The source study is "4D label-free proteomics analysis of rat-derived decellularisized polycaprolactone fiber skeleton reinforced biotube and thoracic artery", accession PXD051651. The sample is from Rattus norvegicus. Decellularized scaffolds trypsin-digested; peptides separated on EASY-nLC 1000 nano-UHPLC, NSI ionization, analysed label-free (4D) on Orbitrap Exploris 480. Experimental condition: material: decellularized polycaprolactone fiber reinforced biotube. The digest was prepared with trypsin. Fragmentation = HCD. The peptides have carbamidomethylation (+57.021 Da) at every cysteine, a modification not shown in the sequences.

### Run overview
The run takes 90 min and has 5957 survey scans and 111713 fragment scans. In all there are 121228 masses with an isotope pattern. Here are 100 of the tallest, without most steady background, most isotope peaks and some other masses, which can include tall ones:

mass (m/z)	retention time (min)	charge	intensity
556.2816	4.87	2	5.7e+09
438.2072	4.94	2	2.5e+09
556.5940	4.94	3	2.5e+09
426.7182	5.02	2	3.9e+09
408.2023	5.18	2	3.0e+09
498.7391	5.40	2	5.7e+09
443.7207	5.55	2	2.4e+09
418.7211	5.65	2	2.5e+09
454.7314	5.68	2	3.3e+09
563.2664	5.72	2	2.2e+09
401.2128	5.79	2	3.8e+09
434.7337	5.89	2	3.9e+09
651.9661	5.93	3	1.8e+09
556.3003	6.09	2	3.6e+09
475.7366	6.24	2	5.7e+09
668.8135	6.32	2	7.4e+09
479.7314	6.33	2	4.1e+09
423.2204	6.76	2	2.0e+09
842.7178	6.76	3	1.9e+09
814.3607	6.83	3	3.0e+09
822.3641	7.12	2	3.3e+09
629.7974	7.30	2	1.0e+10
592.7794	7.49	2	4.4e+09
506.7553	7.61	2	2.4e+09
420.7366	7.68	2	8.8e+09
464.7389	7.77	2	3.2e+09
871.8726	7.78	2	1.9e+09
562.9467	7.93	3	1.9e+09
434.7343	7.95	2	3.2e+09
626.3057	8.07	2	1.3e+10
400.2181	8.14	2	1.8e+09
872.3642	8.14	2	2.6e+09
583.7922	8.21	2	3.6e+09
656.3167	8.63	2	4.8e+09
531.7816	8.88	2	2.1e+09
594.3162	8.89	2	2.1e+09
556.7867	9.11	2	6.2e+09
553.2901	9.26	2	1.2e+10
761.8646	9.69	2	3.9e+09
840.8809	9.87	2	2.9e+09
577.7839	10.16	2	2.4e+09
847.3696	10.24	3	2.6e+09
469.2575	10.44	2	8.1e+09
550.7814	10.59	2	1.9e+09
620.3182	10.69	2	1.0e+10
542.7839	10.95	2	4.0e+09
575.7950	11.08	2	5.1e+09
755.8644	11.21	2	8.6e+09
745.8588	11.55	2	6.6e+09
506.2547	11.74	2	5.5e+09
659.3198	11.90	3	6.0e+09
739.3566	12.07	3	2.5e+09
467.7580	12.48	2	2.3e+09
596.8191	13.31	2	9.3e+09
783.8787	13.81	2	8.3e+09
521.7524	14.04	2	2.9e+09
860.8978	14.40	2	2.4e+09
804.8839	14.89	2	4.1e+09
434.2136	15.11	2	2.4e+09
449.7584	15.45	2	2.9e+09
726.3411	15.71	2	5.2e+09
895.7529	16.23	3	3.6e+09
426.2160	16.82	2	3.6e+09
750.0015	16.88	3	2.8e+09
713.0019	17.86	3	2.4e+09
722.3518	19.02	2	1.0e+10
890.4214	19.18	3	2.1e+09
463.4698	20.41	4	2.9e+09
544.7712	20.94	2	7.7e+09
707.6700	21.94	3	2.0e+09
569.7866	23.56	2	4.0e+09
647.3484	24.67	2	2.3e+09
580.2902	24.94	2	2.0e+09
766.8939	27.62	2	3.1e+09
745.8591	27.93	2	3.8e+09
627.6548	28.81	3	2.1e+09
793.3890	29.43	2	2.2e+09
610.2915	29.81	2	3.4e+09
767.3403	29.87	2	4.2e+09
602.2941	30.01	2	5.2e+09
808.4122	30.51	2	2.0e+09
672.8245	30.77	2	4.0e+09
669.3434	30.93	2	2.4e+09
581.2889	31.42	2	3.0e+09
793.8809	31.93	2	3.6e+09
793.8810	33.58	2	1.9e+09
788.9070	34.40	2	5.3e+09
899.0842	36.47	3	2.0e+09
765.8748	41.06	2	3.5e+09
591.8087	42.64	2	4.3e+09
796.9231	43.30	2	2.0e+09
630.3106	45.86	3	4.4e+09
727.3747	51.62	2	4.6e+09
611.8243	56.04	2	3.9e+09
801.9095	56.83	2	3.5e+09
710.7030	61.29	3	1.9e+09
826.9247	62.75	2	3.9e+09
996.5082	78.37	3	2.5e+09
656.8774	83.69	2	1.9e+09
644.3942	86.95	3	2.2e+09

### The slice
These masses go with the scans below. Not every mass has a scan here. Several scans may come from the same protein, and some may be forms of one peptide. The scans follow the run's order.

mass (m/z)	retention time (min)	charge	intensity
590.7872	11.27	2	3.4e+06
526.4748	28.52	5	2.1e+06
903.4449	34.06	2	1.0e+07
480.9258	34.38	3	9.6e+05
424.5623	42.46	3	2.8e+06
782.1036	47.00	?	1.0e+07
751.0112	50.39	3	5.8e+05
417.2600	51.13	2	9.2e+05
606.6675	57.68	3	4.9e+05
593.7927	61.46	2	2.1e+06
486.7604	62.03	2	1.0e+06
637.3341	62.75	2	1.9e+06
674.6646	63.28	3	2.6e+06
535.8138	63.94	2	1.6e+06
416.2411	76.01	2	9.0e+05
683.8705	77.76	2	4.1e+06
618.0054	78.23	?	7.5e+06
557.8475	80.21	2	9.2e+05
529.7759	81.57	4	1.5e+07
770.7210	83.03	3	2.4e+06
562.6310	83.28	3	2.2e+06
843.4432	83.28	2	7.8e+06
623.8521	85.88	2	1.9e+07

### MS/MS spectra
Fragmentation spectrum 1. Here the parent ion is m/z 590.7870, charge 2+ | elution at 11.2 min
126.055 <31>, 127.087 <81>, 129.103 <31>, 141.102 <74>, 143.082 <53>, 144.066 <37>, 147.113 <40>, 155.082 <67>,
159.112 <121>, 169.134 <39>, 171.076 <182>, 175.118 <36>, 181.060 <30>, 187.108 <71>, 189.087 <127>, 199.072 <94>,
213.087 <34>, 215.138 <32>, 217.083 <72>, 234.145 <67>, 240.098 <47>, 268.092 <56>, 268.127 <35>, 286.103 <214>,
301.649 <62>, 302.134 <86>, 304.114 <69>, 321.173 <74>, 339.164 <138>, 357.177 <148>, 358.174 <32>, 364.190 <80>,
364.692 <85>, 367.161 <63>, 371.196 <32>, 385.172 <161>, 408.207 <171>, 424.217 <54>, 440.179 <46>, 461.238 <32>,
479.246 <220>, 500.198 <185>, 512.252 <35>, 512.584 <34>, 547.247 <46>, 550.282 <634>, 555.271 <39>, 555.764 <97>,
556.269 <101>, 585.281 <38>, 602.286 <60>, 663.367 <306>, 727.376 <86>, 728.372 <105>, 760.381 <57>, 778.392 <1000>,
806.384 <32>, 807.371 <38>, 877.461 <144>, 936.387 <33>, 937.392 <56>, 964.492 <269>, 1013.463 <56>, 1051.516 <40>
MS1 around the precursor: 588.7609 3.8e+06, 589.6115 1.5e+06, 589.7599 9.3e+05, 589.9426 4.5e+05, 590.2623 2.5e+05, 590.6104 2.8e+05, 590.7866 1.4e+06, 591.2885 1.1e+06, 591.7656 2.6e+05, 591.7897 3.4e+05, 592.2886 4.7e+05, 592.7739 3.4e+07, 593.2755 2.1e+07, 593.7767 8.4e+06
ID: ESSVDIAASSSK [0.99]
Marked peaks:
126.055 <31> ?, 127.087 <81> ?, 129.103 <31> y1-H2O, 141.102 <74> ?, 143.082 <53> internal-AA, 144.066 <37> ?, 147.113 <40> y1, 155.082 <67> ?,
159.112 <121> internal-SV-CO, 169.134 <39> ?, 171.076 <182> ?, 175.118 <36> ?, 181.060 <30> ?, 187.108 <71> internal-SV, 189.087 <127> a2, 199.072 <94> b2-H2O,
213.087 <34> ?, 215.138 <32> ?, 217.083 <72> b2, 234.145 <67> y2, 240.098 <47> ?, 268.092 <56> ?, 268.127 <35> ?, 286.103 <214> b3-H2O,
301.649 <62> ?, 302.134 <86> internal-SVD, 304.114 <69> b3, 321.173 <74> y3, 339.164 <138> ?, 357.177 <148> ?, 358.174 <32> ?, 364.190 <80> ?,
364.692 <85> ?, 367.161 <63> ?, 371.196 <32> ?, 385.172 <161> b4-H2O, 408.207 <171> y4, 424.217 <54> ?, 440.179 <46> ?, 461.238 <32> y5-H2O,
479.246 <220> y5, 500.198 <185> b5-H2O, 512.252 <35> ?, 512.584 <34> ?, 547.247 <46> ?, 550.282 <634> y6, 555.271 <39> ?, 555.764 <97> ?,
556.269 <101> ?, 585.281 <38> ?, 602.286 <60> ?, 663.367 <306> y7, 727.376 <86> ?, 728.372 <105> ?, 760.381 <57> y8-H2O, 778.392 <1000> y8,
806.384 <32> ?, 807.371 <38> ?, 877.461 <144> y9, 936.387 <33> ?, 937.392 <56> ?, 964.492 <269> y10, 1013.463 <56> ?, 1051.516 <40> y11

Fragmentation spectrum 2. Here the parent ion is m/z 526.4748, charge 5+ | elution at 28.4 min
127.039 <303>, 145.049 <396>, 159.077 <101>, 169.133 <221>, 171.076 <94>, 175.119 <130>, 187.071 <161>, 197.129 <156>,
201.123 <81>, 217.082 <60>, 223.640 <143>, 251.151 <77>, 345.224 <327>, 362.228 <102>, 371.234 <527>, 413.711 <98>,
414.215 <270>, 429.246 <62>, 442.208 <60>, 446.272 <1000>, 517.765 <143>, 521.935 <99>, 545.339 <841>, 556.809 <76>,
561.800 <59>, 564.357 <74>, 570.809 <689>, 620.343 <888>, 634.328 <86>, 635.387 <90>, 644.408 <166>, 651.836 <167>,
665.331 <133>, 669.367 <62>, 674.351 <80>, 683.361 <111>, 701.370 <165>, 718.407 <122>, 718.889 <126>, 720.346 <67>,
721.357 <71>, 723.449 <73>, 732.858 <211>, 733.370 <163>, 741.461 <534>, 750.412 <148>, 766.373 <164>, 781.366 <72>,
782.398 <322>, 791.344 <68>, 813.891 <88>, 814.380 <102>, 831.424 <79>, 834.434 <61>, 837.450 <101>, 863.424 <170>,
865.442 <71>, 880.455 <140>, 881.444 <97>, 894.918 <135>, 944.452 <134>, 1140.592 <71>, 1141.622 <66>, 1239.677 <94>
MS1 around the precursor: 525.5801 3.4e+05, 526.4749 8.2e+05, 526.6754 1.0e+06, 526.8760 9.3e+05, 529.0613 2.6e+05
ID: no reliable match

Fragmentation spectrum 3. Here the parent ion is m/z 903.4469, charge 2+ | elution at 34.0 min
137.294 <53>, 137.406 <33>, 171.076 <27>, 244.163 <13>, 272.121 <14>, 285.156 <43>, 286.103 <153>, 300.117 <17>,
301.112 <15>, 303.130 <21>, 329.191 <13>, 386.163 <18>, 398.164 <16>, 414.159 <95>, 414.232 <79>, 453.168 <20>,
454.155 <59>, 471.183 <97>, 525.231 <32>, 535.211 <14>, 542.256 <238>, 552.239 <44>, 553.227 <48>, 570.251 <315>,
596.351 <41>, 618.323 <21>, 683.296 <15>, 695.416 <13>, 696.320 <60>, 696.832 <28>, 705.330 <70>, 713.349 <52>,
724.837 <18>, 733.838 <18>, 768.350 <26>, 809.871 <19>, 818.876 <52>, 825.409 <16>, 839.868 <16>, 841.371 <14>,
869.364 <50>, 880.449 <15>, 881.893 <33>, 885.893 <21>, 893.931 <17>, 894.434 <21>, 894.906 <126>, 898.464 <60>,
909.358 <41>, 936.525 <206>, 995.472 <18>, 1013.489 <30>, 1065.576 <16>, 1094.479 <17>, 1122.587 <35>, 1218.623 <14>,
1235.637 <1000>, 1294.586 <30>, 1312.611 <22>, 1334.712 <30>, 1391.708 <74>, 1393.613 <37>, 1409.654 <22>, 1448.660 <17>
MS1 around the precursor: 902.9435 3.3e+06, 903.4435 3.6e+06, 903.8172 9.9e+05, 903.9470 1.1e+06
ID: unidentified

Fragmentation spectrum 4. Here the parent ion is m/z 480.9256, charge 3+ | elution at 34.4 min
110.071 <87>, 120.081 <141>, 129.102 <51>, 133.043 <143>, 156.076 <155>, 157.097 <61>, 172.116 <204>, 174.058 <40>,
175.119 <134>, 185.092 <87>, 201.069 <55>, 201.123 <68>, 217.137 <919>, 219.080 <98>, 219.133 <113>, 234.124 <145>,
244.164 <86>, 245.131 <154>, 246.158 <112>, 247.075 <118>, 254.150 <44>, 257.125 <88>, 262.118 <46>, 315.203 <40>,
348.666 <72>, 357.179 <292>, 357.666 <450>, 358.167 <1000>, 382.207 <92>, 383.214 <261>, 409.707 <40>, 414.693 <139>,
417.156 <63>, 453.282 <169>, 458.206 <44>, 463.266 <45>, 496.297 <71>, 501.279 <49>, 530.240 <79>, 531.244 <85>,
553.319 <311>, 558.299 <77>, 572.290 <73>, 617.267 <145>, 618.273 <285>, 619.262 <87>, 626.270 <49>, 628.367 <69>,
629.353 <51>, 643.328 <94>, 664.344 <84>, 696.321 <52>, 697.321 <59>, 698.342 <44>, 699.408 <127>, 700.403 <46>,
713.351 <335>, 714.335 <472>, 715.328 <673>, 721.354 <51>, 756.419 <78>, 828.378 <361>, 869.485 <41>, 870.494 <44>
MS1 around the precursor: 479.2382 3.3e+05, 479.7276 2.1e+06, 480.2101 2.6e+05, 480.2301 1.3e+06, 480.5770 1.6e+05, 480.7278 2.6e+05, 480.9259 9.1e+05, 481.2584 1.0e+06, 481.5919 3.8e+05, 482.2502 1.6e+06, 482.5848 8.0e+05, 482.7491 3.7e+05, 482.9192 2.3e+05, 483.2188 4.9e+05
ID: IGSQDALIAHYPR [0.55]
Marked peaks:
110.071 <87> Imm-H, 120.081 <141> ?, 129.102 <51> ?, 133.043 <143> ?, 156.076 <155> ?, 157.097 <61> ?, 172.116 <204> ?, 174.058 <40> ?,
175.119 <134> y1, 185.092 <87> ?, 201.069 <55> ?, 201.123 <68> ?, 217.137 <919> ?, 219.080 <98> ?, 219.133 <113> ?, 234.124 <145> ?,
244.164 <86> ?, 245.131 <154> ?, 246.158 <112> ?, 247.075 <118> ?, 254.150 <44> ?, 257.125 <88> ?, 262.118 <46> ?, 315.203 <40> ?,
348.666 <72> ?, 357.179 <292> ?, 357.666 <450> ?, 358.167 <1000> ?, 382.207 <92> ?, 383.214 <261> ?, 409.707 <40> ?, 414.693 <139> ?,
417.156 <63> ?, 453.282 <169> ?, 458.206 <44> ?, 463.266 <45> ?, 496.297 <71> ?, 501.279 <49> ?, 530.240 <79> ?, 531.244 <85> ?,
553.319 <311> ?, 558.299 <77> ?, 572.290 <73> y4, 617.267 <145> ?, 618.273 <285> ?, 619.262 <87> ?, 626.270 <49> ?, 628.367 <69> ?,
629.353 <51> ?, 643.328 <94> y5, 664.344 <84> y12^2, 696.321 <52> ?, 697.321 <59> ?, 698.342 <44> ?, 699.408 <127> ?, 700.403 <46> ?,
713.351 <335> ?, 714.335 <472> ?, 715.328 <673> ?, 721.354 <51> ?, 756.419 <78> y6, 828.378 <361> ?, 869.485 <41> b9, 870.494 <44> b9 iso1

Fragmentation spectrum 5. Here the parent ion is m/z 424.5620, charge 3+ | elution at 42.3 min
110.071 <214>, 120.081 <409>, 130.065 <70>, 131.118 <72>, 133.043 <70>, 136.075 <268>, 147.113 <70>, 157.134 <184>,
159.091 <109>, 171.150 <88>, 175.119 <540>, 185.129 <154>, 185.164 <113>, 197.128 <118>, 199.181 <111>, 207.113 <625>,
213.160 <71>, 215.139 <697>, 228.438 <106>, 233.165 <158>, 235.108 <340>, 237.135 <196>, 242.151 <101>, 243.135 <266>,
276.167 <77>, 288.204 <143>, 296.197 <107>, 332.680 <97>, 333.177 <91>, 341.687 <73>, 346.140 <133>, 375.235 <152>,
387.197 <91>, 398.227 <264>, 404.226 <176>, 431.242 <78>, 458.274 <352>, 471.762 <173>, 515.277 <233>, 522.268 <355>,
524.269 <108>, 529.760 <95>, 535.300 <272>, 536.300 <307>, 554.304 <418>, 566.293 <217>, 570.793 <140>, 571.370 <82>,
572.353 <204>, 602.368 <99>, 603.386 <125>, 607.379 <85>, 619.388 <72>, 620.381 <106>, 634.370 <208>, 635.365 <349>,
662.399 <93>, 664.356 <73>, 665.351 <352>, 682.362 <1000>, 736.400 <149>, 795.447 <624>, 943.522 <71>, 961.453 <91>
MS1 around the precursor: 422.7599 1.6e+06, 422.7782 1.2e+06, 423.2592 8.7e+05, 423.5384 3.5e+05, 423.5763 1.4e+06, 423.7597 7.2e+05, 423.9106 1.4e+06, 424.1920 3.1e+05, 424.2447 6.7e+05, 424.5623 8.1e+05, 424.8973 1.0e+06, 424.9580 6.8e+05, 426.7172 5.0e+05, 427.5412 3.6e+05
ID: LESFIQEHLR [0.99]
Marked peaks:
110.071 <214> Imm-H, 120.081 <409> Imm-F, 130.065 <70> ?, 131.118 <72> ?, 133.043 <70> ?, 136.075 <268> ?, 147.113 <70> ?, 157.134 <184> ?,
159.091 <109> ?, 171.150 <88> ?, 175.119 <540> y1, 185.129 <154> ?, 185.164 <113> ?, 197.128 <118> ?, 199.181 <111> ?, 207.113 <625> internal-SF-CO,
213.160 <71> ?, 215.139 <697> a2, 228.438 <106> ?, 233.165 <158> ?, 235.108 <340> internal-SF, 237.135 <196> ?, 242.151 <101> internal-IQ, 243.135 <266> b2,
276.167 <77> ?, 288.204 <143> y2, 296.197 <107> ?, 332.680 <97> y5-H2O^2, 333.177 <91> ?, 341.687 <73> y5^2, 346.140 <133> ?, 375.235 <152> ?,
387.197 <91> ?, 398.227 <264> y6^2, 404.226 <176> ?, 431.242 <78> ?, 458.274 <352> ?, 471.762 <173> y7^2, 515.277 <233> y8^2, 522.268 <355> ?,
524.269 <108> ?, 529.760 <95> ?, 535.300 <272> ?, 536.300 <307> ?, 554.304 <418> y4, 566.293 <217> ?, 570.793 <140> y9-H2O^2, 571.370 <82> ?,
572.353 <204> ?, 602.368 <99> ?, 603.386 <125> ?, 607.379 <85> ?, 619.388 <72> ?, 620.381 <106> ?, 634.370 <208> ?, 635.365 <349> ?,
662.399 <93> ?, 664.356 <73> y5-H2O, 665.351 <352> ?, 682.362 <1000> y5, 736.400 <149> ?, 795.447 <624> y6, 943.522 <71> ?, 961.453 <91> ?
Probable co-eluting peptide: VHIGQVIM[+15.9949]SIR/3 at m/z 423.58, with 237.135 [b2]; 375.235 [y3]; 522.268 [y4]; 535.300 [b5]; 634.370 [b6]

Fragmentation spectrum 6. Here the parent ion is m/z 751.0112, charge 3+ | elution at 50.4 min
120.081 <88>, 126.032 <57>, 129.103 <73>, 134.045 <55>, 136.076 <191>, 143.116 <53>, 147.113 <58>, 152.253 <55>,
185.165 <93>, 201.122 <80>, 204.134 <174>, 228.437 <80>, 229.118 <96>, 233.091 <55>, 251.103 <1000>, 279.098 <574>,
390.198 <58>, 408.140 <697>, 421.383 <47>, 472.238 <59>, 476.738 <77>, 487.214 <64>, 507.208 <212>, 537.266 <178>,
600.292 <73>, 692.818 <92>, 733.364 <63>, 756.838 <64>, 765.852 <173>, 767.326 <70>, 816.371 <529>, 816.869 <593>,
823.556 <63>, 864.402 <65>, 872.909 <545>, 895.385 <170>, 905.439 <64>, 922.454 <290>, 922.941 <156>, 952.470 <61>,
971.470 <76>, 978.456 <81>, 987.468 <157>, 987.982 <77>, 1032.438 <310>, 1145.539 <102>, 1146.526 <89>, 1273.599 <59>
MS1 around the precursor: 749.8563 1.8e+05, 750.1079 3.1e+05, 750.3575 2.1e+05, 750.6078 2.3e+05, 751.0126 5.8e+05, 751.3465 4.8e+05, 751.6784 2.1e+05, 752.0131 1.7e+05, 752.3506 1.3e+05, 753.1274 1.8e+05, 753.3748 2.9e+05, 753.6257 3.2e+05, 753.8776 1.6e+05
ID: DYEVITEQQIHQDDFGEGK [0.99]
Marked peaks:
120.081 <88> Imm-F, 126.032 <57> ?, 129.103 <73> y1-H2O, 134.045 <55> ?, 136.076 <191> Imm-Y, 143.116 <53> ?, 147.113 <58> y1, 152.253 <55> ?,
185.165 <93> ?, 201.122 <80> internal-EV-CO, 204.134 <174> y2, 228.437 <80> ?, 229.118 <96> internal-EV, 233.091 <55> ?, 251.103 <1000> a2, 279.098 <574> b2,
390.198 <58> y4, 408.140 <697> b3, 421.383 <47> ?, 472.238 <59> internal-ITEQ, 476.738 <77> ?, 487.214 <64> internal-TEQQ, 507.208 <212> b4, 537.266 <178> y5,
600.292 <73> ?, 692.818 <92> y12-NH3^2, 733.364 <63> ?, 756.838 <64> y13-H2O^2, 765.852 <173> y13^2, 767.326 <70> y7, 816.371 <529> y14^2, 816.869 <593> y14^2 iso1,
823.556 <63> ?, 864.402 <65> y15-NH3^2, 872.909 <545> y15^2, 895.385 <170> y8, 905.439 <64> ?, 922.454 <290> y16^2, 922.941 <156> ?, 952.470 <61> ?,
971.470 <76> ?, 978.456 <81> b8, 987.468 <157> ?, 987.982 <77> ?, 1032.438 <310> y9, 1145.539 <102> y10, 1146.526 <89> ?, 1273.599 <59> y11

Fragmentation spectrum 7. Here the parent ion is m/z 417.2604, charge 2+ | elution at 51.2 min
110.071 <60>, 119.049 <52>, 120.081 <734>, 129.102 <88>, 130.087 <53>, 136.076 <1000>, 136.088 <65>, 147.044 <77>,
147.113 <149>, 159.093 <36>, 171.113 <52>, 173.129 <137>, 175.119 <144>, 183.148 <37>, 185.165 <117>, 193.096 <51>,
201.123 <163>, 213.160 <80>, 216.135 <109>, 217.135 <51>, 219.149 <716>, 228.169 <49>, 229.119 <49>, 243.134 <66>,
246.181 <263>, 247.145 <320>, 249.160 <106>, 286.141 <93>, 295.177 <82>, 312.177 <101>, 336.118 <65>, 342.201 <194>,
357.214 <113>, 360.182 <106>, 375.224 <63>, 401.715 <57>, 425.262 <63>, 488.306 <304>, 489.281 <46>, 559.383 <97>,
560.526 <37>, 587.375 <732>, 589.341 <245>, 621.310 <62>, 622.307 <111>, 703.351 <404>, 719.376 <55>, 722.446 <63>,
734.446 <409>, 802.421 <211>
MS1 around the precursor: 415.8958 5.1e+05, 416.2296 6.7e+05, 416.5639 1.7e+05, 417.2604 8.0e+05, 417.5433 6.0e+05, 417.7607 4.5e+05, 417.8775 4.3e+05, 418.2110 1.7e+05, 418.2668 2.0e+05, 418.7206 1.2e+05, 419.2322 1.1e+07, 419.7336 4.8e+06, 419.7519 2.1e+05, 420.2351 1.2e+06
ID: VFVIEVK [0.99]
Marked peaks:
110.071 <60> ?, 119.049 <52> ?, 120.081 <734> Imm-F, 129.102 <88> y1-H2O, 130.087 <53> y1-NH3, 136.076 <1000> ?, 136.088 <65> ?, 147.044 <77> ?,
147.113 <149> y1, 159.093 <36> ?, 171.113 <52> ?, 173.129 <137> ?, 175.119 <144> ?, 183.148 <37> ?, 185.165 <117> internal-VI-CO, 193.096 <51> ?,
201.123 <163> internal-EV-CO, 213.160 <80> internal-VI, 216.135 <109> ?, 217.135 <51> ?, 219.149 <716> a2, 228.169 <49> y2-H2O, 229.119 <49> internal-EV, 243.134 <66> internal-IE,
246.181 <263> y2, 247.145 <320> b2, 249.160 <106> ?, 286.141 <93> ?, 295.177 <82> ?, 312.177 <101> ?, 336.118 <65> ?, 342.201 <194> internal-VIE,
357.214 <113> y3-H2O, 360.182 <106> ?, 375.224 <63> y3, 401.715 <57> ?, 425.262 <63> ?, 488.306 <304> y4, 489.281 <46> ?, 559.383 <97> ?,
560.526 <37> ?, 587.375 <732> y5, 589.341 <245> ?, 621.310 <62> ?, 622.307 <111> ?, 703.351 <404> ?, 719.376 <55> ?, 722.446 <63> ?,
734.446 <409> y6, 802.421 <211> ?

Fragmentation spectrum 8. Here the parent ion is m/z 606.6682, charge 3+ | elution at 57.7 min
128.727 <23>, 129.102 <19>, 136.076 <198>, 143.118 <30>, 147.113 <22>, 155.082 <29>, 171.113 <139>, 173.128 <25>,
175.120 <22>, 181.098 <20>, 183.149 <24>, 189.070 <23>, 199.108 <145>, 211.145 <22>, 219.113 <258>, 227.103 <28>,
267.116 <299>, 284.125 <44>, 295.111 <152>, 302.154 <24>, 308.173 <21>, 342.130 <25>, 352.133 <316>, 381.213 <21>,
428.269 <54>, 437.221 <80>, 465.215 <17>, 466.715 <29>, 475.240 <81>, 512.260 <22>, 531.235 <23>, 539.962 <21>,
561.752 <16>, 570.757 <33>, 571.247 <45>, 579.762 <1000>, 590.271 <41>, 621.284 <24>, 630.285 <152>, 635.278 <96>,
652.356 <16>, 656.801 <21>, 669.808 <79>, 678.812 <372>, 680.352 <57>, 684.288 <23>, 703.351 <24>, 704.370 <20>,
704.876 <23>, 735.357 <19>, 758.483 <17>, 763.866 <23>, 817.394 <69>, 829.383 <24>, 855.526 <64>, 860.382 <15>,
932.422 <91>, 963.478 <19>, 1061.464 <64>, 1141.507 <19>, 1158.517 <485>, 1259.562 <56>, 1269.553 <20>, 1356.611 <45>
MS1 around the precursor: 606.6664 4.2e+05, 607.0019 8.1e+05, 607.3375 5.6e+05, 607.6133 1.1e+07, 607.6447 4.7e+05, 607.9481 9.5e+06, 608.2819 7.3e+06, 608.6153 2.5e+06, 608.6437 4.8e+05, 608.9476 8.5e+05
ID: GHLFGPAPGEPTQVVAIK [0.90]
Marked peaks:
128.727 <23> ?, 129.102 <19> y1-H2O, 136.076 <198> ?, 143.118 <30> ?, 147.113 <22> y1, 155.082 <29> ?, 171.113 <139> ?, 173.128 <25> ?,
175.120 <22> ?, 181.098 <20> ?, 183.149 <24> ?, 189.070 <23> ?, 199.108 <145> ?, 211.145 <22> ?, 219.113 <258> ?, 227.103 <28> ?,
267.116 <299> ?, 284.125 <44> ?, 295.111 <152> ?, 302.154 <24> ?, 308.173 <21> b3, 342.130 <25> ?, 352.133 <316> ?, 381.213 <21> ?,
428.269 <54> y8^2, 437.221 <80> b4-H2O, 465.215 <17> ?, 466.715 <29> ?, 475.240 <81> ?, 512.260 <22> b5, 531.235 <23> ?, 539.962 <21> ?,
561.752 <16> ?, 570.757 <33> ?, 571.247 <45> ?, 579.762 <1000> ?, 590.271 <41> ?, 621.284 <24> ?, 630.285 <152> ?, 635.278 <96> ?,
652.356 <16> a7, 656.801 <21> ?, 669.808 <79> ?, 678.812 <372> ?, 680.352 <57> b7, 684.288 <23> ?, 703.351 <24> ?, 704.370 <20> ?,
704.876 <23> ?, 735.357 <19> ?, 758.483 <17> y7, 763.866 <23> ?, 817.394 <69> ?, 829.383 <24> ?, 855.526 <64> y8, 860.382 <15> ?,
932.422 <91> ?, 963.478 <19> b10, 1061.464 <64> ?, 1141.507 <19> ?, 1158.517 <485> ?, 1259.562 <56> ?, 1269.553 <20> ?, 1356.611 <45> ?
Probable co-eluting peptide: YMGLPTPEDNLDHYR/3 at m/z 607.61, with 175.120 [y1]; 295.111 [b2]; 352.133 [b3]; 465.215 [b4]; 475.240 [y3]; 590.271 [y4]; 703.351 [y5]; 817.394 [y6]; 932.422 [y7]; 1061.464 [y8]; 1158.517 [y9]; 1259.562 [y10]; 1356.611 [y11]

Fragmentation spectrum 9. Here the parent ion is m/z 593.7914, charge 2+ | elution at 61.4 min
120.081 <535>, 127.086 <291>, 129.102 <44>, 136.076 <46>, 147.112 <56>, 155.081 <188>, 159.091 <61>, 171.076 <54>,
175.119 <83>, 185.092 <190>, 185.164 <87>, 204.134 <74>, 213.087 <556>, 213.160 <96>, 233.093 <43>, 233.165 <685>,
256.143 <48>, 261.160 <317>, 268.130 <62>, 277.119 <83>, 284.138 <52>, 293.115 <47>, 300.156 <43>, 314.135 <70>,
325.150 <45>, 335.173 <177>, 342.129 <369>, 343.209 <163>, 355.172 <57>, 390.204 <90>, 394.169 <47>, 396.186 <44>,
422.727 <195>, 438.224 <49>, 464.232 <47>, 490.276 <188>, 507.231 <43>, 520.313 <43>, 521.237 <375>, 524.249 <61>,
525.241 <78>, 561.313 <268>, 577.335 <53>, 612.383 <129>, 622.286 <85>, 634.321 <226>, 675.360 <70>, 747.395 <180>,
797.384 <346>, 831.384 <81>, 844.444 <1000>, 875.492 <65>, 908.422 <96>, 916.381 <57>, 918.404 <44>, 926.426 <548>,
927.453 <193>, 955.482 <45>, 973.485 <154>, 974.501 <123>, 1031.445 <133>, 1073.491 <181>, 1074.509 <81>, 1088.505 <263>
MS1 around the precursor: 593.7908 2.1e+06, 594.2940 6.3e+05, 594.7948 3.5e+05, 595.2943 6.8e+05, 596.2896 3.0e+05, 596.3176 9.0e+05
ID: LFEYIGEMGK [0.99]
Marked peaks:
120.081 <535> Imm-F, 127.086 <291> ?, 129.102 <44> y1-H2O, 136.076 <46> Imm-Y, 147.112 <56> y1, 155.081 <188> ?, 159.091 <61> ?, 171.076 <54> ?,
175.119 <83> ?, 185.092 <190> ?, 185.164 <87> ?, 204.134 <74> y2, 213.087 <556> ?, 213.160 <96> ?, 233.093 <43> ?, 233.165 <685> a2,
256.143 <48> ?, 261.160 <317> b2, 268.130 <62> ?, 277.119 <83> ?, 284.138 <52> ?, 293.115 <47> ?, 300.156 <43> internal-IGE, 314.135 <70> ?,
325.150 <45> ?, 335.173 <177> y3, 342.129 <369> ?, 343.209 <163> ?, 355.172 <57> ?, 390.204 <90> b3, 394.169 <47> ?, 396.186 <44> ?,
422.727 <195> ?, 438.224 <49> ?, 464.232 <47> ?, 490.276 <188> ?, 507.231 <43> ?, 520.313 <43> ?, 521.237 <375> y5, 524.249 <61> ?,
525.241 <78> ?, 561.313 <268> ?, 577.335 <53> ?, 612.383 <129> ?, 622.286 <85> ?, 634.321 <226> y6, 675.360 <70> ?, 747.395 <180> ?,
797.384 <346> y7, 831.384 <81> ?, 844.444 <1000> ?, 875.492 <65> ?, 908.422 <96> y8-H2O, 916.381 <57> ?, 918.404 <44> ?, 926.426 <548> y8,
927.453 <193> ?, 955.482 <45> ?, 973.485 <154> ?, 974.501 <123> ?, 1031.445 <133> ?, 1073.491 <181> y9, 1074.509 <81> ?, 1088.505 <263> ?

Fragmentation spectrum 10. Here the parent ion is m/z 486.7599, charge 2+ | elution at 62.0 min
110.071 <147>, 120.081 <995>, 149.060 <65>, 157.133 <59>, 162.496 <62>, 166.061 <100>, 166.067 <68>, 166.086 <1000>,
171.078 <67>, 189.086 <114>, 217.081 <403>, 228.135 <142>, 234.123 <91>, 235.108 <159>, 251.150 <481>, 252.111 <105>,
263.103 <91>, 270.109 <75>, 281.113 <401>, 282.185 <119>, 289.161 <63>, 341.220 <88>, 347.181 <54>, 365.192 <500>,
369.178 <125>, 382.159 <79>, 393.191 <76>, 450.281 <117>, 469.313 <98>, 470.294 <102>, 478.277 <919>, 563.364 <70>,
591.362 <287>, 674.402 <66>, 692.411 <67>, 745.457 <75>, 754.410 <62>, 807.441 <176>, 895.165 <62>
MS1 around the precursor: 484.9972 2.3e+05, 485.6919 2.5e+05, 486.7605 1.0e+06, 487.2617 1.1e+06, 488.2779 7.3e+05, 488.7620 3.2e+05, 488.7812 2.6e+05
ID: IHNLITDF [0.99]
Marked peaks:
110.071 <147> Imm-H, 120.081 <995> Imm-F, 149.060 <65> ?, 157.133 <59> ?, 162.496 <62> ?, 166.061 <100> ?, 166.067 <68> ?, 166.086 <1000> y1,
171.078 <67> ?, 189.086 <114> internal-TD-CO, 217.081 <403> internal-TD, 228.135 <142> internal-NL, 234.123 <91> ?, 235.108 <159> ?, 251.150 <481> b2, 252.111 <105> internal-HN,
263.103 <91> y2-H2O, 270.109 <75> ?, 281.113 <401> y2, 282.185 <119> ?, 289.161 <63> ?, 341.220 <88> internal-NLI, 347.181 <54> b3-H2O, 365.192 <500> b3,
369.178 <125> ?, 382.159 <79> y3, 393.191 <76> ?, 450.281 <117> a4, 469.313 <98> ?, 470.294 <102> ?, 478.277 <919> b4, 563.364 <70> a5,
591.362 <287> b5, 674.402 <66> b6-H2O, 692.411 <67> b6, 745.457 <75> ?, 754.410 <62> ?, 807.441 <176> b7, 895.165 <62> ?

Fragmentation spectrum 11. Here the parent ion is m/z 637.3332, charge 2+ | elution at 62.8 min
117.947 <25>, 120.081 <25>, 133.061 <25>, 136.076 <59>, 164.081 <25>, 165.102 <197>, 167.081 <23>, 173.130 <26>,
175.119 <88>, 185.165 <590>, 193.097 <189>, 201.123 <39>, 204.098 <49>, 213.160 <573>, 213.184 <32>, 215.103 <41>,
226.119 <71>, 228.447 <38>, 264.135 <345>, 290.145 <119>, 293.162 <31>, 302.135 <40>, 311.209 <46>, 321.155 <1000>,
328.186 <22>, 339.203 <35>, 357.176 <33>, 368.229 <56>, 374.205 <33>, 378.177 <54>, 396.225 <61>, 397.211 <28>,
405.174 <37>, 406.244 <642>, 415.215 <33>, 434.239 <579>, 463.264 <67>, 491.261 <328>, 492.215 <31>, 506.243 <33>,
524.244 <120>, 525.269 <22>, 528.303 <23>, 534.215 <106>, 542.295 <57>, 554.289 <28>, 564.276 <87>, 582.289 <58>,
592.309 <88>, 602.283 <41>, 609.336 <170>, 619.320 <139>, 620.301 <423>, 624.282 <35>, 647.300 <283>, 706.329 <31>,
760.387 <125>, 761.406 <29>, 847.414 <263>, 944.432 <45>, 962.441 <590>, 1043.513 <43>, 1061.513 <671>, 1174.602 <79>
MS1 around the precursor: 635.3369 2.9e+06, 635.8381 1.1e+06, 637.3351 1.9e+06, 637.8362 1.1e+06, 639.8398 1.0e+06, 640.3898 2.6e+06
ID: VLVDSLLEDDR [0.99]
Marked peaks:
117.947 <25> ?, 120.081 <25> ?, 133.061 <25> ?, 136.076 <59> ?, 164.081 <25> ?, 165.102 <197> ?, 167.081 <23> ?, 173.130 <26> ?,
175.119 <88> y1, 185.165 <590> a2, 193.097 <189> ?, 201.123 <39> ?, 204.098 <49> ?, 213.160 <573> b2, 213.184 <32> ?, 215.103 <41> ?,
226.119 <71> ?, 228.447 <38> ?, 264.135 <345> ?, 290.145 <119> y2, 293.162 <31> ?, 302.135 <40> internal-VDS, 311.209 <46> ?, 321.155 <1000> ?,
328.186 <22> internal-LVD, 339.203 <35> ?, 357.176 <33> ?, 368.229 <56> ?, 374.205 <33> ?, 378.177 <54> ?, 396.225 <61> ?, 397.211 <28> ?,
405.174 <37> y3, 406.244 <642> ?, 415.215 <33> ?, 434.239 <579> ?, 463.264 <67> ?, 491.261 <328> ?, 492.215 <31> ?, 506.243 <33> ?,
524.244 <120> ?, 525.269 <22> ?, 528.303 <23> ?, 534.215 <106> y4, 542.295 <57> ?, 554.289 <28> ?, 564.276 <87> ?, 582.289 <58> ?,
592.309 <88> ?, 602.283 <41> ?, 609.336 <170> ?, 619.320 <139> ?, 620.301 <423> ?, 624.282 <35> ?, 647.300 <283> y5, 706.329 <31> ?,
760.387 <125> y6, 761.406 <29> ?, 847.414 <263> y7, 944.432 <45> y8-H2O, 962.441 <590> y8, 1043.513 <43> ?, 1061.513 <671> y9, 1174.602 <79> y10

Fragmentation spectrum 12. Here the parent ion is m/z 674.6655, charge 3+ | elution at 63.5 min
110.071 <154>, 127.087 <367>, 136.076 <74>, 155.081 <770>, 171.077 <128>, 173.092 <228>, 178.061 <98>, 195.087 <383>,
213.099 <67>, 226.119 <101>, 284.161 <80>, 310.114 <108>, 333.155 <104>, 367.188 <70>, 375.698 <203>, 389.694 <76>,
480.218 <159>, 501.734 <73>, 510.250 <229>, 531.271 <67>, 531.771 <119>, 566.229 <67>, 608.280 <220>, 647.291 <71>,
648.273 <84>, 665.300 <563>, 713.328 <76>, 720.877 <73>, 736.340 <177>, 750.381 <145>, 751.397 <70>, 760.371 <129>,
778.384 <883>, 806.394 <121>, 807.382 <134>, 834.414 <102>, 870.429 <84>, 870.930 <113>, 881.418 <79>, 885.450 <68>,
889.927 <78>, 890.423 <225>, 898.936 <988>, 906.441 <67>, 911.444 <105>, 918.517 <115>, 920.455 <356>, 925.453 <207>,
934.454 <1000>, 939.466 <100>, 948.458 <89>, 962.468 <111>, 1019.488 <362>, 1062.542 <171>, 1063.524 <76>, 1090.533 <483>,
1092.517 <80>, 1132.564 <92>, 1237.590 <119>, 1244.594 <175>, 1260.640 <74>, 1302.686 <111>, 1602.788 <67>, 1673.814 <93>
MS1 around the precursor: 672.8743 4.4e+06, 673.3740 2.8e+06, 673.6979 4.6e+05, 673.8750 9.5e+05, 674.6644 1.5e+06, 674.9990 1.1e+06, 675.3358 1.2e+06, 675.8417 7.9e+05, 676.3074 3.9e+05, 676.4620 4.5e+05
ID: not identified

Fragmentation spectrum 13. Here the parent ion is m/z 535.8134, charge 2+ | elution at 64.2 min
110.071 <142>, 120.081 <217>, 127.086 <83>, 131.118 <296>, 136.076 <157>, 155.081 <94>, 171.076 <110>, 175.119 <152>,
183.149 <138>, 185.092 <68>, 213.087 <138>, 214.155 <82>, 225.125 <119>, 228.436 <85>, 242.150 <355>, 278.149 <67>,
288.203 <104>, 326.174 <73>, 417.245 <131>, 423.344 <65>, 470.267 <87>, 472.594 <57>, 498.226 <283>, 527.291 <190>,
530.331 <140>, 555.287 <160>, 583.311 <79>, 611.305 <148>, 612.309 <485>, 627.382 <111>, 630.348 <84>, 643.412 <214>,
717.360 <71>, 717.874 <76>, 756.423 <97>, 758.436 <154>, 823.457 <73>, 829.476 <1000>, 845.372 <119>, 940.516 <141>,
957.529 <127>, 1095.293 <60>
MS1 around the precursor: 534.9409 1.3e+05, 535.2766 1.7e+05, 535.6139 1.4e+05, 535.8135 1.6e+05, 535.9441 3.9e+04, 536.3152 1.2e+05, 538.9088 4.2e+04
ID: LQADLLELR [0.99]
Marked peaks:
110.071 <142> ?, 120.081 <217> ?, 127.086 <83> ?, 131.118 <296> ?, 136.076 <157> ?, 155.081 <94> ?, 171.076 <110> ?, 175.119 <152> y1,
183.149 <138> ?, 185.092 <68> ?, 213.087 <138> ?, 214.155 <82> a2, 225.125 <119> b2-NH3, 228.436 <85> ?, 242.150 <355> b2, 278.149 <67> ?,
288.203 <104> y2, 326.174 <73> ?, 417.245 <131> y3, 423.344 <65> ?, 470.267 <87> y8-H2O^2, 472.594 <57> ?, 498.226 <283> ?, 527.291 <190> ?,
530.331 <140> y4, 555.287 <160> ?, 583.311 <79> ?, 611.305 <148> ?, 612.309 <485> ?, 627.382 <111> ?, 630.348 <84> ?, 643.412 <214> y5,
717.360 <71> ?, 717.874 <76> ?, 756.423 <97> ?, 758.436 <154> y6, 823.457 <73> ?, 829.476 <1000> y7, 845.372 <119> ?, 940.516 <141> y8-NH3,
957.529 <127> y8, 1095.293 <60> ?

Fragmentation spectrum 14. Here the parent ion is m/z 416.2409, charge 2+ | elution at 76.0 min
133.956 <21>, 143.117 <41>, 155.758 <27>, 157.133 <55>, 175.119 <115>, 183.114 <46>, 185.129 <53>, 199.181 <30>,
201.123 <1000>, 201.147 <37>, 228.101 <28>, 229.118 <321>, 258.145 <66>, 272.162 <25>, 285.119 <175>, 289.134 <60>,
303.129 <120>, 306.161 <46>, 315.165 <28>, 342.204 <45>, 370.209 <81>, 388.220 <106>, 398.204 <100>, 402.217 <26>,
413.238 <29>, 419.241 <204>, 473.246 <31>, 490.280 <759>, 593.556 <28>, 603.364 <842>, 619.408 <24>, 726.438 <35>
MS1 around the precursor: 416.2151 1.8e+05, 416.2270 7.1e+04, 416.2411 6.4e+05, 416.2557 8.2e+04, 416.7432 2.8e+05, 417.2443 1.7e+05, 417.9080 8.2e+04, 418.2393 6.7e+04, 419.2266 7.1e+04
ID: DLLALMR [0.99]
Marked peaks:
133.956 <21> ?, 143.117 <41> ?, 155.758 <27> ?, 157.133 <55> internal-LA-CO, 175.119 <115> y1, 183.114 <46> ?, 185.129 <53> internal-LA, 199.181 <30> ?,
201.123 <1000> a2, 201.147 <37> ?, 228.101 <28> ?, 229.118 <321> b2, 258.145 <66> ?, 272.162 <25> ?, 285.119 <175> ?, 289.134 <60> y2-NH3,
303.129 <120> ?, 306.161 <46> y2, 315.165 <28> ?, 342.204 <45> b3, 370.209 <81> ?, 388.220 <106> ?, 398.204 <100> ?, 402.217 <26> y3-NH3,
413.238 <29> b4, 419.241 <204> y3, 473.246 <31> y4-NH3, 490.280 <759> y4, 593.556 <28> ?, 603.364 <842> y5, 619.408 <24> ?, 726.438 <35> ?

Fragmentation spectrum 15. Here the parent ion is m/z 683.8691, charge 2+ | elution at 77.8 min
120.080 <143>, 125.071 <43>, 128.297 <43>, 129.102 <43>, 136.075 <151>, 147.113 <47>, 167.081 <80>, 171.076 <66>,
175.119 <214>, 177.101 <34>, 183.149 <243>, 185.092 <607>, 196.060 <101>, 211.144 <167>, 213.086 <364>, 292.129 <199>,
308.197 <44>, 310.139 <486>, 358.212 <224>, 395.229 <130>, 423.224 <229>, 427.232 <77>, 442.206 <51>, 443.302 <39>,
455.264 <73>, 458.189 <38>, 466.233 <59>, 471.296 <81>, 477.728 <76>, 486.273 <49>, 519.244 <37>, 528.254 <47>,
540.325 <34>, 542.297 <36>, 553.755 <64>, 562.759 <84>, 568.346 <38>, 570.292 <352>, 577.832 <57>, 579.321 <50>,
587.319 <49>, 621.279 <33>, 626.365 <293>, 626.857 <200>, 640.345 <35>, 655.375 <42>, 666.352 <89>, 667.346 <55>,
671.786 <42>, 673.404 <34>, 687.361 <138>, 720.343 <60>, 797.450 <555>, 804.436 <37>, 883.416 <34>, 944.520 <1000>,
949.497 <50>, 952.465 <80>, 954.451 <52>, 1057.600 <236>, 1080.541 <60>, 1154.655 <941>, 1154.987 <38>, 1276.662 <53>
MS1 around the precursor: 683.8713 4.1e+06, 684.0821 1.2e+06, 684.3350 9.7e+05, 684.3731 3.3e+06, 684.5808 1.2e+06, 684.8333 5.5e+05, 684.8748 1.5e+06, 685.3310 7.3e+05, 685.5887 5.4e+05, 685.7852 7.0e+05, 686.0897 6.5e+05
ID: DPPIFIPTPVDR [0.99]
Marked peaks:
120.080 <143> Imm-F, 125.071 <43> ?, 128.297 <43> ?, 129.102 <43> ?, 136.075 <151> ?, 147.113 <47> ?, 167.081 <80> ?, 171.076 <66> ?,
175.119 <214> y1, 177.101 <34> ?, 183.149 <243> internal-PI-CO, 185.092 <607> a2, 196.060 <101> ?, 211.144 <167> internal-PI, 213.086 <364> b2, 292.129 <199> b3-H2O,
308.197 <44> internal-PPI, 310.139 <486> b3, 358.212 <224> internal-PIF, 395.229 <130> a4, 423.224 <229> b4, 427.232 <77> ?, 442.206 <51> ?, 443.302 <39> ?,
455.264 <73> internal-PPIF, 458.189 <38> ?, 466.233 <59> ?, 471.296 <81> internal-PIFI, 477.728 <76> ?, 486.273 <49> y4, 519.244 <37> ?, 528.254 <47> ?,
540.325 <34> ?, 542.297 <36> a5, 553.755 <64> ?, 562.759 <84> ?, 568.346 <38> internal-PPIFI, 570.292 <352> b5, 577.832 <57> y10^2, 579.321 <50> ?,
587.319 <49> y5, 621.279 <33> ?, 626.365 <293> y11^2, 626.857 <200> ?, 640.345 <35> ?, 655.375 <42> ?, 666.352 <89> y6-H2O, 667.346 <55> y6-NH3,
671.786 <42> ?, 673.404 <34> ?, 687.361 <138> ?, 720.343 <60> ?, 797.450 <555> y7, 804.436 <37> ?, 883.416 <34> ?, 944.520 <1000> y8,
949.497 <50> ?, 952.465 <80> ?, 954.451 <52> ?, 1057.600 <236> y9, 1080.541 <60> ?, 1154.655 <941> y10, 1154.987 <38> ?, 1276.662 <53> ?

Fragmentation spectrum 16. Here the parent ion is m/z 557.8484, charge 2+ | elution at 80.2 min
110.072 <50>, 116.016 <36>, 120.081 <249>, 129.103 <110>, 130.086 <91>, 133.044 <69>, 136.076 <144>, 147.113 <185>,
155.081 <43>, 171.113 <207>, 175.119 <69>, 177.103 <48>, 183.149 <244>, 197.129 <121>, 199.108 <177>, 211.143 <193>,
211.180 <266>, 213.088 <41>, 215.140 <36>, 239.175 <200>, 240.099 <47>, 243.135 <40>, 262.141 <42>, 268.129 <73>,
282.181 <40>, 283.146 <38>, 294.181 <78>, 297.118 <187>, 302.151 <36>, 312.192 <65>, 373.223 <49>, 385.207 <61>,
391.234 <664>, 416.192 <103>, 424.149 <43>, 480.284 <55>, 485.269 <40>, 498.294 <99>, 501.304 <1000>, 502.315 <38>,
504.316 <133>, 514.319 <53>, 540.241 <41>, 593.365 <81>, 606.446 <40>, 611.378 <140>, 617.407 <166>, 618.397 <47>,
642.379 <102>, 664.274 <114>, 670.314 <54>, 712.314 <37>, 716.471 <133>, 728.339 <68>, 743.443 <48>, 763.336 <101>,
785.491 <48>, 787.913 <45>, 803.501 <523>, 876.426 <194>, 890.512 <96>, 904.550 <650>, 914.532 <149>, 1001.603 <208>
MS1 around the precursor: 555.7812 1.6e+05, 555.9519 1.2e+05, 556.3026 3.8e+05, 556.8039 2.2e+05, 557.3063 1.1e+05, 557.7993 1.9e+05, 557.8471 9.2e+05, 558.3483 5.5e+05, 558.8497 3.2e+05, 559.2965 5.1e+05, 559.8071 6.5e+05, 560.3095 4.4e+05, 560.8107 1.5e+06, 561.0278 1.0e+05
ID: LPTSVLLPFK [0.99]
Marked peaks:
110.072 <50> ?, 116.016 <36> ?, 120.081 <249> Imm-F, 129.103 <110> y1-H2O, 130.086 <91> y1-NH3, 133.044 <69> ?, 136.076 <144> ?, 147.113 <185> y1,
155.081 <43> ?, 171.113 <207> internal-PT-CO, 175.119 <69> ?, 177.103 <48> ?, 183.149 <244> a2, 197.129 <121> ?, 199.108 <177> internal-PT, 211.143 <193> b2,
211.180 <266> ?, 213.088 <41> ?, 215.140 <36> ?, 239.175 <200> ?, 240.099 <47> ?, 243.135 <40> ?, 262.141 <42> ?, 268.129 <73> ?,
282.181 <40> ?, 283.146 <38> ?, 294.181 <78> y2, 297.118 <187> ?, 302.151 <36> ?, 312.192 <65> b3, 373.223 <49> y3-H2O, 385.207 <61> internal-PTSV,
391.234 <664> y3, 416.192 <103> ?, 424.149 <43> ?, 480.284 <55> b5-H2O, 485.269 <40> ?, 498.294 <99> b5, 501.304 <1000> y9^2, 502.315 <38> ?,
504.316 <133> y4, 514.319 <53> ?, 540.241 <41> ?, 593.365 <81> b6-H2O, 606.446 <40> ?, 611.378 <140> b6, 617.407 <166> y5, 618.397 <47> ?,
642.379 <102> ?, 664.274 <114> ?, 670.314 <54> ?, 712.314 <37> ?, 716.471 <133> y6, 728.339 <68> ?, 743.443 <48> ?, 763.336 <101> ?,
785.491 <48> y7-H2O, 787.913 <45> ?, 803.501 <523> y7, 876.426 <194> ?, 890.512 <96> ?, 904.550 <650> y8, 914.532 <149> ?, 1001.603 <208> y9

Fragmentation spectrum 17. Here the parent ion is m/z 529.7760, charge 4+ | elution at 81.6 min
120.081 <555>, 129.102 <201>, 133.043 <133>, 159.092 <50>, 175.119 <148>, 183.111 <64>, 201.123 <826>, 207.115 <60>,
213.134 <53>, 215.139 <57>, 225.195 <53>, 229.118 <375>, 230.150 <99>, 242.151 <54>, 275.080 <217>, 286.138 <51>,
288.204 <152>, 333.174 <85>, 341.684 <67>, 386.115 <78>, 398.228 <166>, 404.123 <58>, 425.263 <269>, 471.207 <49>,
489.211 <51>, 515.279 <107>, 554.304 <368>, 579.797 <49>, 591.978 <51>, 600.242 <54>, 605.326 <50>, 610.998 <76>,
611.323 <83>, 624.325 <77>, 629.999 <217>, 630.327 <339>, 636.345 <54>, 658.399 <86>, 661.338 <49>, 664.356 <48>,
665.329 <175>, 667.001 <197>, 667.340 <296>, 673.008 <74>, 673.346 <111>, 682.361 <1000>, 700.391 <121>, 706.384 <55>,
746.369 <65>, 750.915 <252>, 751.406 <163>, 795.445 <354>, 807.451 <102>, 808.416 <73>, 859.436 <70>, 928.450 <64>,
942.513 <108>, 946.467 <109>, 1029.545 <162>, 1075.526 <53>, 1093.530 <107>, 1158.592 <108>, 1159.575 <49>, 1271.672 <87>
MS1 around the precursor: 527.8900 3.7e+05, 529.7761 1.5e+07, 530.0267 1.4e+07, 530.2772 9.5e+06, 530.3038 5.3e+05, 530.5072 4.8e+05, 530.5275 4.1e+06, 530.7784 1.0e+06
Relative to scan 5, this peptide measures about 844.41 Da heavier. The peaks in common include that scan's y1, y2, y4, y5, y5^2, y6, y6^2 and y8^2.
ID: VEGGCITKLESFIQEHLR [0.99]
Marked peaks:
120.081 <555> Imm-F, 129.102 <201> ?, 133.043 <133> Imm-C(cam), 159.092 <50> ?, 175.119 <148> y1, 183.111 <64> ?, 201.123 <826> a2, 207.115 <60> ?,
213.134 <53> y3^2, 215.139 <57> internal-IT, 225.195 <53> ?, 229.118 <375> b2, 230.150 <99> internal-TK, 242.151 <54> internal-IQ, 275.080 <217> internal-GGC, 286.138 <51> b3,
288.204 <152> y2, 333.174 <85> y5-NH3^2, 341.684 <67> y5^2, 386.115 <78> ?, 398.228 <166> y6^2, 404.123 <58> internal-EGGC, 425.263 <269> y3, 471.207 <49> ?,
489.211 <51> ?, 515.279 <107> y8^2, 554.304 <368> y4, 579.797 <49> y9^2, 591.978 <51> y14^3, 600.242 <54> ?, 605.326 <50> ?, 610.998 <76> y15^3,
611.323 <83> ?, 624.325 <77> ?, 629.999 <217> y16^3, 630.327 <339> y16^3 iso1, 636.345 <54> y10^2, 658.399 <86> ?, 661.338 <49> b12^2, 664.356 <48> y5-H2O,
665.329 <175> y5-NH3, 667.001 <197> ?, 667.340 <296> ?, 673.008 <74> y17^3, 673.346 <111> y17^3 iso1, 682.361 <1000> y5, 700.391 <121> y11^2, 706.384 <55> ?,
746.369 <65> ?, 750.915 <252> y12^2, 751.406 <163> ?, 795.445 <354> y6, 807.451 <102> y13^2, 808.416 <73> ?, 859.436 <70> ?, 928.450 <64> ?,
942.513 <108> y7, 946.467 <109> ?, 1029.545 <162> y8, 1075.526 <53> ?, 1093.530 <107> ?, 1158.592 <108> y9, 1159.575 <49> ?, 1271.672 <87> y10

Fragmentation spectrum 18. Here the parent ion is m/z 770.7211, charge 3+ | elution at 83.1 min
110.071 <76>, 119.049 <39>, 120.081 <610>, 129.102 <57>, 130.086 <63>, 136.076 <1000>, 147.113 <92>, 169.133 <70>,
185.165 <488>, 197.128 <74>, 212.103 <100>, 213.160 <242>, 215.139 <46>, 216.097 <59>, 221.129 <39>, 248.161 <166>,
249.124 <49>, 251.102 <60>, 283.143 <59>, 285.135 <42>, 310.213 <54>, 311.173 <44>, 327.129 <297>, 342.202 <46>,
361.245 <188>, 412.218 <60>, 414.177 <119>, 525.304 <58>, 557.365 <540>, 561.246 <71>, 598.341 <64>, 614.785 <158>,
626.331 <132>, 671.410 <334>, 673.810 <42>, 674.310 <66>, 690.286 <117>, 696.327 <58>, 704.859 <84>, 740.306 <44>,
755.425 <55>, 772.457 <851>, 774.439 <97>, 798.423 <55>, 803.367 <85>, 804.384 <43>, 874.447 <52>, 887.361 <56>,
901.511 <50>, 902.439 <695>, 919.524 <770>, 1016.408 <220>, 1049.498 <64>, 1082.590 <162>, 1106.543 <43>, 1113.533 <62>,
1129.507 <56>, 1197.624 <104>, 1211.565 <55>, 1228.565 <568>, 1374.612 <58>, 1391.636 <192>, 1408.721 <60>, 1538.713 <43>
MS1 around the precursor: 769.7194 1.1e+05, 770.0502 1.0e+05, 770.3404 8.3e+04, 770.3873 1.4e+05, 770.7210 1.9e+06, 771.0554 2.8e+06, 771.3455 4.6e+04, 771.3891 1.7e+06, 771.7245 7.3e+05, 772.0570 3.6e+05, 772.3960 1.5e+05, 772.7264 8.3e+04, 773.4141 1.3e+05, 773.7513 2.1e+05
ID: VLEFHFEPNDYFTNPVLTK [0.99]
Marked peaks:
110.071 <76> Imm-H, 119.049 <39> ?, 120.081 <610> Imm-F, 129.102 <57> y1-H2O, 130.086 <63> y1-NH3, 136.076 <1000> Imm-Y, 147.113 <92> y1, 169.133 <70> internal-PV-CO,
185.165 <488> a2, 197.128 <74> internal-PV, 212.103 <100> internal-PN, 213.160 <242> b2, 215.139 <46> internal-LT, 216.097 <59> internal-TN, 221.129 <39> internal-FT-CO, 248.161 <166> y2,
249.124 <49> internal-FT, 251.102 <60> ?, 283.143 <59> ?, 285.135 <42> internal-FH, 310.213 <54> internal-PVL, 311.173 <44> internal-NPV, 327.129 <297> internal-PND, 342.202 <46> b3,
361.245 <188> y3, 412.218 <60> internal-TNPV, 414.177 <119> internal-EFH, 525.304 <58> ?, 557.365 <540> y5, 561.246 <71> internal-EFHF, 598.341 <64> ?, 614.785 <158> b10^2,
626.331 <132> b5, 671.410 <334> y6, 673.810 <42> ?, 674.310 <66> ?, 690.286 <117> ?, 696.327 <58> ?, 704.859 <84> y12^2, 740.306 <44> ?,
755.425 <55> y7-NH3, 772.457 <851> y7, 774.439 <97> ?, 798.423 <55> ?, 803.367 <85> ?, 804.384 <43> ?, 874.447 <52> a7, 887.361 <56> ?,
901.511 <50> y8-H2O, 902.439 <695> b7, 919.524 <770> y8, 1016.408 <220> ?, 1049.498 <64> y17^2, 1082.590 <162> y9, 1106.543 <43> ?, 1113.533 <62> b9,
1129.507 <56> ?, 1197.624 <104> y10, 1211.565 <55> ?, 1228.565 <568> b10, 1374.612 <58> b11-NH3, 1391.636 <192> b11, 1408.721 <60> y12, 1538.713 <43> ?

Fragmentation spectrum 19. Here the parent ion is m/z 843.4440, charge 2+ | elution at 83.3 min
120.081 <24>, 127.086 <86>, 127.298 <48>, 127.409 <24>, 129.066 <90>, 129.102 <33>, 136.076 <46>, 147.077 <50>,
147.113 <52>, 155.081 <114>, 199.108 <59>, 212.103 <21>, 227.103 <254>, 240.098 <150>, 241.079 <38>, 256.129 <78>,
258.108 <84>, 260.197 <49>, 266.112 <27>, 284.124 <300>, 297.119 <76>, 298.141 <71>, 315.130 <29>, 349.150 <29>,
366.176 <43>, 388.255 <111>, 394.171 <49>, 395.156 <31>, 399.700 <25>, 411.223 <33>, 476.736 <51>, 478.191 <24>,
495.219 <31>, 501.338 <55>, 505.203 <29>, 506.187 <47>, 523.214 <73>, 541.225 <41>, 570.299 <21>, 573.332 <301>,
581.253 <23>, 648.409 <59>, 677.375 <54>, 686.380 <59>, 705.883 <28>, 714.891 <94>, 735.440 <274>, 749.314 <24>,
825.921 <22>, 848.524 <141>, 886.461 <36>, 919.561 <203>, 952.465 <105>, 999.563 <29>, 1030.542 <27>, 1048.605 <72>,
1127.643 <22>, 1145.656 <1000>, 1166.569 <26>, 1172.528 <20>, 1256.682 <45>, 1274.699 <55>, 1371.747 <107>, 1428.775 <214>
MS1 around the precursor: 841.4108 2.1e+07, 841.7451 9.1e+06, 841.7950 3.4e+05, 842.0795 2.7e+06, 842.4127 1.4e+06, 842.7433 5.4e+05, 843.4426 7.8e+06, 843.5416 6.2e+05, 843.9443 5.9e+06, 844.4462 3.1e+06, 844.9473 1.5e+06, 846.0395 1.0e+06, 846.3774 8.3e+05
ID: EQGPEPEAISFLGALK [0.99]
Marked peaks:
120.081 <24> Imm-F, 127.086 <86> internal-GP-CO, 127.298 <48> ?, 127.409 <24> ?, 129.066 <90> internal-GA, 129.102 <33> y1-H2O, 136.076 <46> ?, 147.077 <50> ?,
147.113 <52> y1, 155.081 <114> internal-GP, 199.108 <59> internal-PE-CO, 212.103 <21> ?, 227.103 <254> internal-PE, 240.098 <150> b2-H2O, 241.079 <38> b2-NH3, 256.129 <78> ?,
258.108 <84> b2, 260.197 <49> y2, 266.112 <27> internal-GPE-H2O, 284.124 <300> internal-GPE, 297.119 <76> b3-H2O, 298.141 <71> internal-PEA, 315.130 <29> b3, 349.150 <29> ?,
366.176 <43> ?, 388.255 <111> y4, 394.171 <49> b4-H2O, 395.156 <31> b4-NH3, 399.700 <25> ?, 411.223 <33> internal-PEAI, 476.736 <51> ?, 478.191 <24> ?,
495.219 <31> ?, 501.338 <55> y5, 505.203 <29> ?, 506.187 <47> ?, 523.214 <73> b5-H2O, 541.225 <41> b5, 570.299 <21> ?, 573.332 <301> y11^2,
581.253 <23> ?, 648.409 <59> y6, 677.375 <54> y13-H2O^2, 686.380 <59> y13^2, 705.883 <28> y14-H2O^2, 714.891 <94> y14^2, 735.440 <274> y7, 749.314 <24> b7-H2O,
825.921 <22> ?, 848.524 <141> y8, 886.461 <36> ?, 919.561 <203> y9, 952.465 <105> ?, 999.563 <29> ?, 1030.542 <27> ?, 1048.605 <72> y10,
1127.643 <22> y11-H2O, 1145.656 <1000> y11, 1166.569 <26> ?, 1172.528 <20> ?, 1256.682 <45> y12-H2O, 1274.699 <55> y12, 1371.747 <107> y13, 1428.775 <214> y14

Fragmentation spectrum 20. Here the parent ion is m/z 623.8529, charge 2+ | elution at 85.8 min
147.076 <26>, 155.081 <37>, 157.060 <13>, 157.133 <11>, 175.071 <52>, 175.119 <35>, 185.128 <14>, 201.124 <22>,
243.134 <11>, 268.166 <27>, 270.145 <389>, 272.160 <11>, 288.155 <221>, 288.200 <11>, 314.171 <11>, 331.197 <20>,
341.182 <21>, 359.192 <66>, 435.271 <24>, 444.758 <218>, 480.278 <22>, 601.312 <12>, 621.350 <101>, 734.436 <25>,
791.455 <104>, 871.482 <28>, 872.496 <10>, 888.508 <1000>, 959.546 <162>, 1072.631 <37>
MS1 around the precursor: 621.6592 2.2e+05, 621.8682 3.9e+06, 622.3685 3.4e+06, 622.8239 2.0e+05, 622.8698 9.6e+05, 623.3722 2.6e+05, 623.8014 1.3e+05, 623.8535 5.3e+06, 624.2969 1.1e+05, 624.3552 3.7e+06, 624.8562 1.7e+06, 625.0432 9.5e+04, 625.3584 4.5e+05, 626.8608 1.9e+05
ID: SSLAPGIWFLR [0.99]
Marked peaks:
147.076 <26> a2, 155.081 <37> internal-PG, 157.060 <13> b2-H2O, 157.133 <11> internal-LA-CO, 175.071 <52> b2, 175.119 <35> y1, 185.128 <14> internal-LA, 201.124 <22> internal-SL,
243.134 <11> ?, 268.166 <27> internal-PGI, 270.145 <389> b3-H2O, 272.160 <11> internal-SLA, 288.155 <221> b3, 288.200 <11> y2, 314.171 <11> ?, 331.197 <20> a4,
341.182 <21> b4-H2O, 359.192 <66> b4, 435.271 <24> y3, 444.758 <218> y7^2, 480.278 <22> y8^2, 601.312 <12> internal-PGIWF, 621.350 <101> y4, 734.436 <25> y5,
791.455 <104> y6, 871.482 <28> y7-NH3, 872.496 <10> ?, 888.508 <1000> y7, 959.546 <162> y8, 1072.631 <37> y9

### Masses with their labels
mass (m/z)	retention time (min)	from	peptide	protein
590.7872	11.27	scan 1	ESSVDIAASSSK	Slc37a2
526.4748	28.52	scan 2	not assigned	-
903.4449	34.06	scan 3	not assigned	-
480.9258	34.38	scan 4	IGSQDALIAHYPR (uncertain)	Sf3b1, if the peptide is right
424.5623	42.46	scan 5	LESFIQEHLR	Cd151
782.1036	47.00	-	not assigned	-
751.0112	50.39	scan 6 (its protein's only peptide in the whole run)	DYEVITEQQIHQDDFGEGK	Elp1 (rests on one peptide)
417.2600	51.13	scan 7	VFVIEVK	Ncf4
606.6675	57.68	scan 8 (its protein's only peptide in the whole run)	GHLFGPAPGEPTQVVAIK	Ror2 (rests on one peptide)
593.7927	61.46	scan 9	LFEYIGEMGK	Sf3b1
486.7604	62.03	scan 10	IHNLITDF	Nup205
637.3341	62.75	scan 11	VLVDSLLEDDR	Nup205
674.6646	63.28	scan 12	not assigned	-
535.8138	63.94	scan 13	LQADLLELR	Fkbp15
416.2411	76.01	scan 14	DLLALMR	Ncf4
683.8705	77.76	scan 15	DPPIFIPTPVDR	Nup205
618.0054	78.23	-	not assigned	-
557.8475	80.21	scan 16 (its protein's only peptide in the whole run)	LPTSVLLPFK	Mms19 (rests on one peptide)
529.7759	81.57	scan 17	VEGGCITKLESFIQEHLR	Cd151
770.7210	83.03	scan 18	VLEFHFEPNDYFTNPVLTK	Nap1l4
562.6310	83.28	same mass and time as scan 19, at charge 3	EQGPEPEAISFLGALK	Slc37a2
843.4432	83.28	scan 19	EQGPEPEAISFLGALK	Slc37a2
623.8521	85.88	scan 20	SSLAPGIWFLR	Slc37a2

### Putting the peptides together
- Scans 1, 19 and 20: 3 peptides of Glucose-6-phosphate exchanger SLC37A2 (Slc37a2, A0ABK0LNH3). These scans cover residues 3-13 and 266-293 of its 506 residues.
- Scans 5 and 17: 2 peptides of CD151 antigen (Cd151, Q9QZA6). These scans cover residues 204-221 of its 253 residues.
- Scans 7 and 14: 2 peptides of Neutrophil cytosolic factor 4 (Ncf4, A0ABK0LVM8). These scans cover residues 56-62 and 285-291 of its 355 residues.
- Scans 10, 11 and 15: 3 peptides of Nucleoporin 205 (Nup205, A0A8I5ZJ67). These scans cover residues 433-440, 1565-1575 and 1645-1656 of its 2049 residues.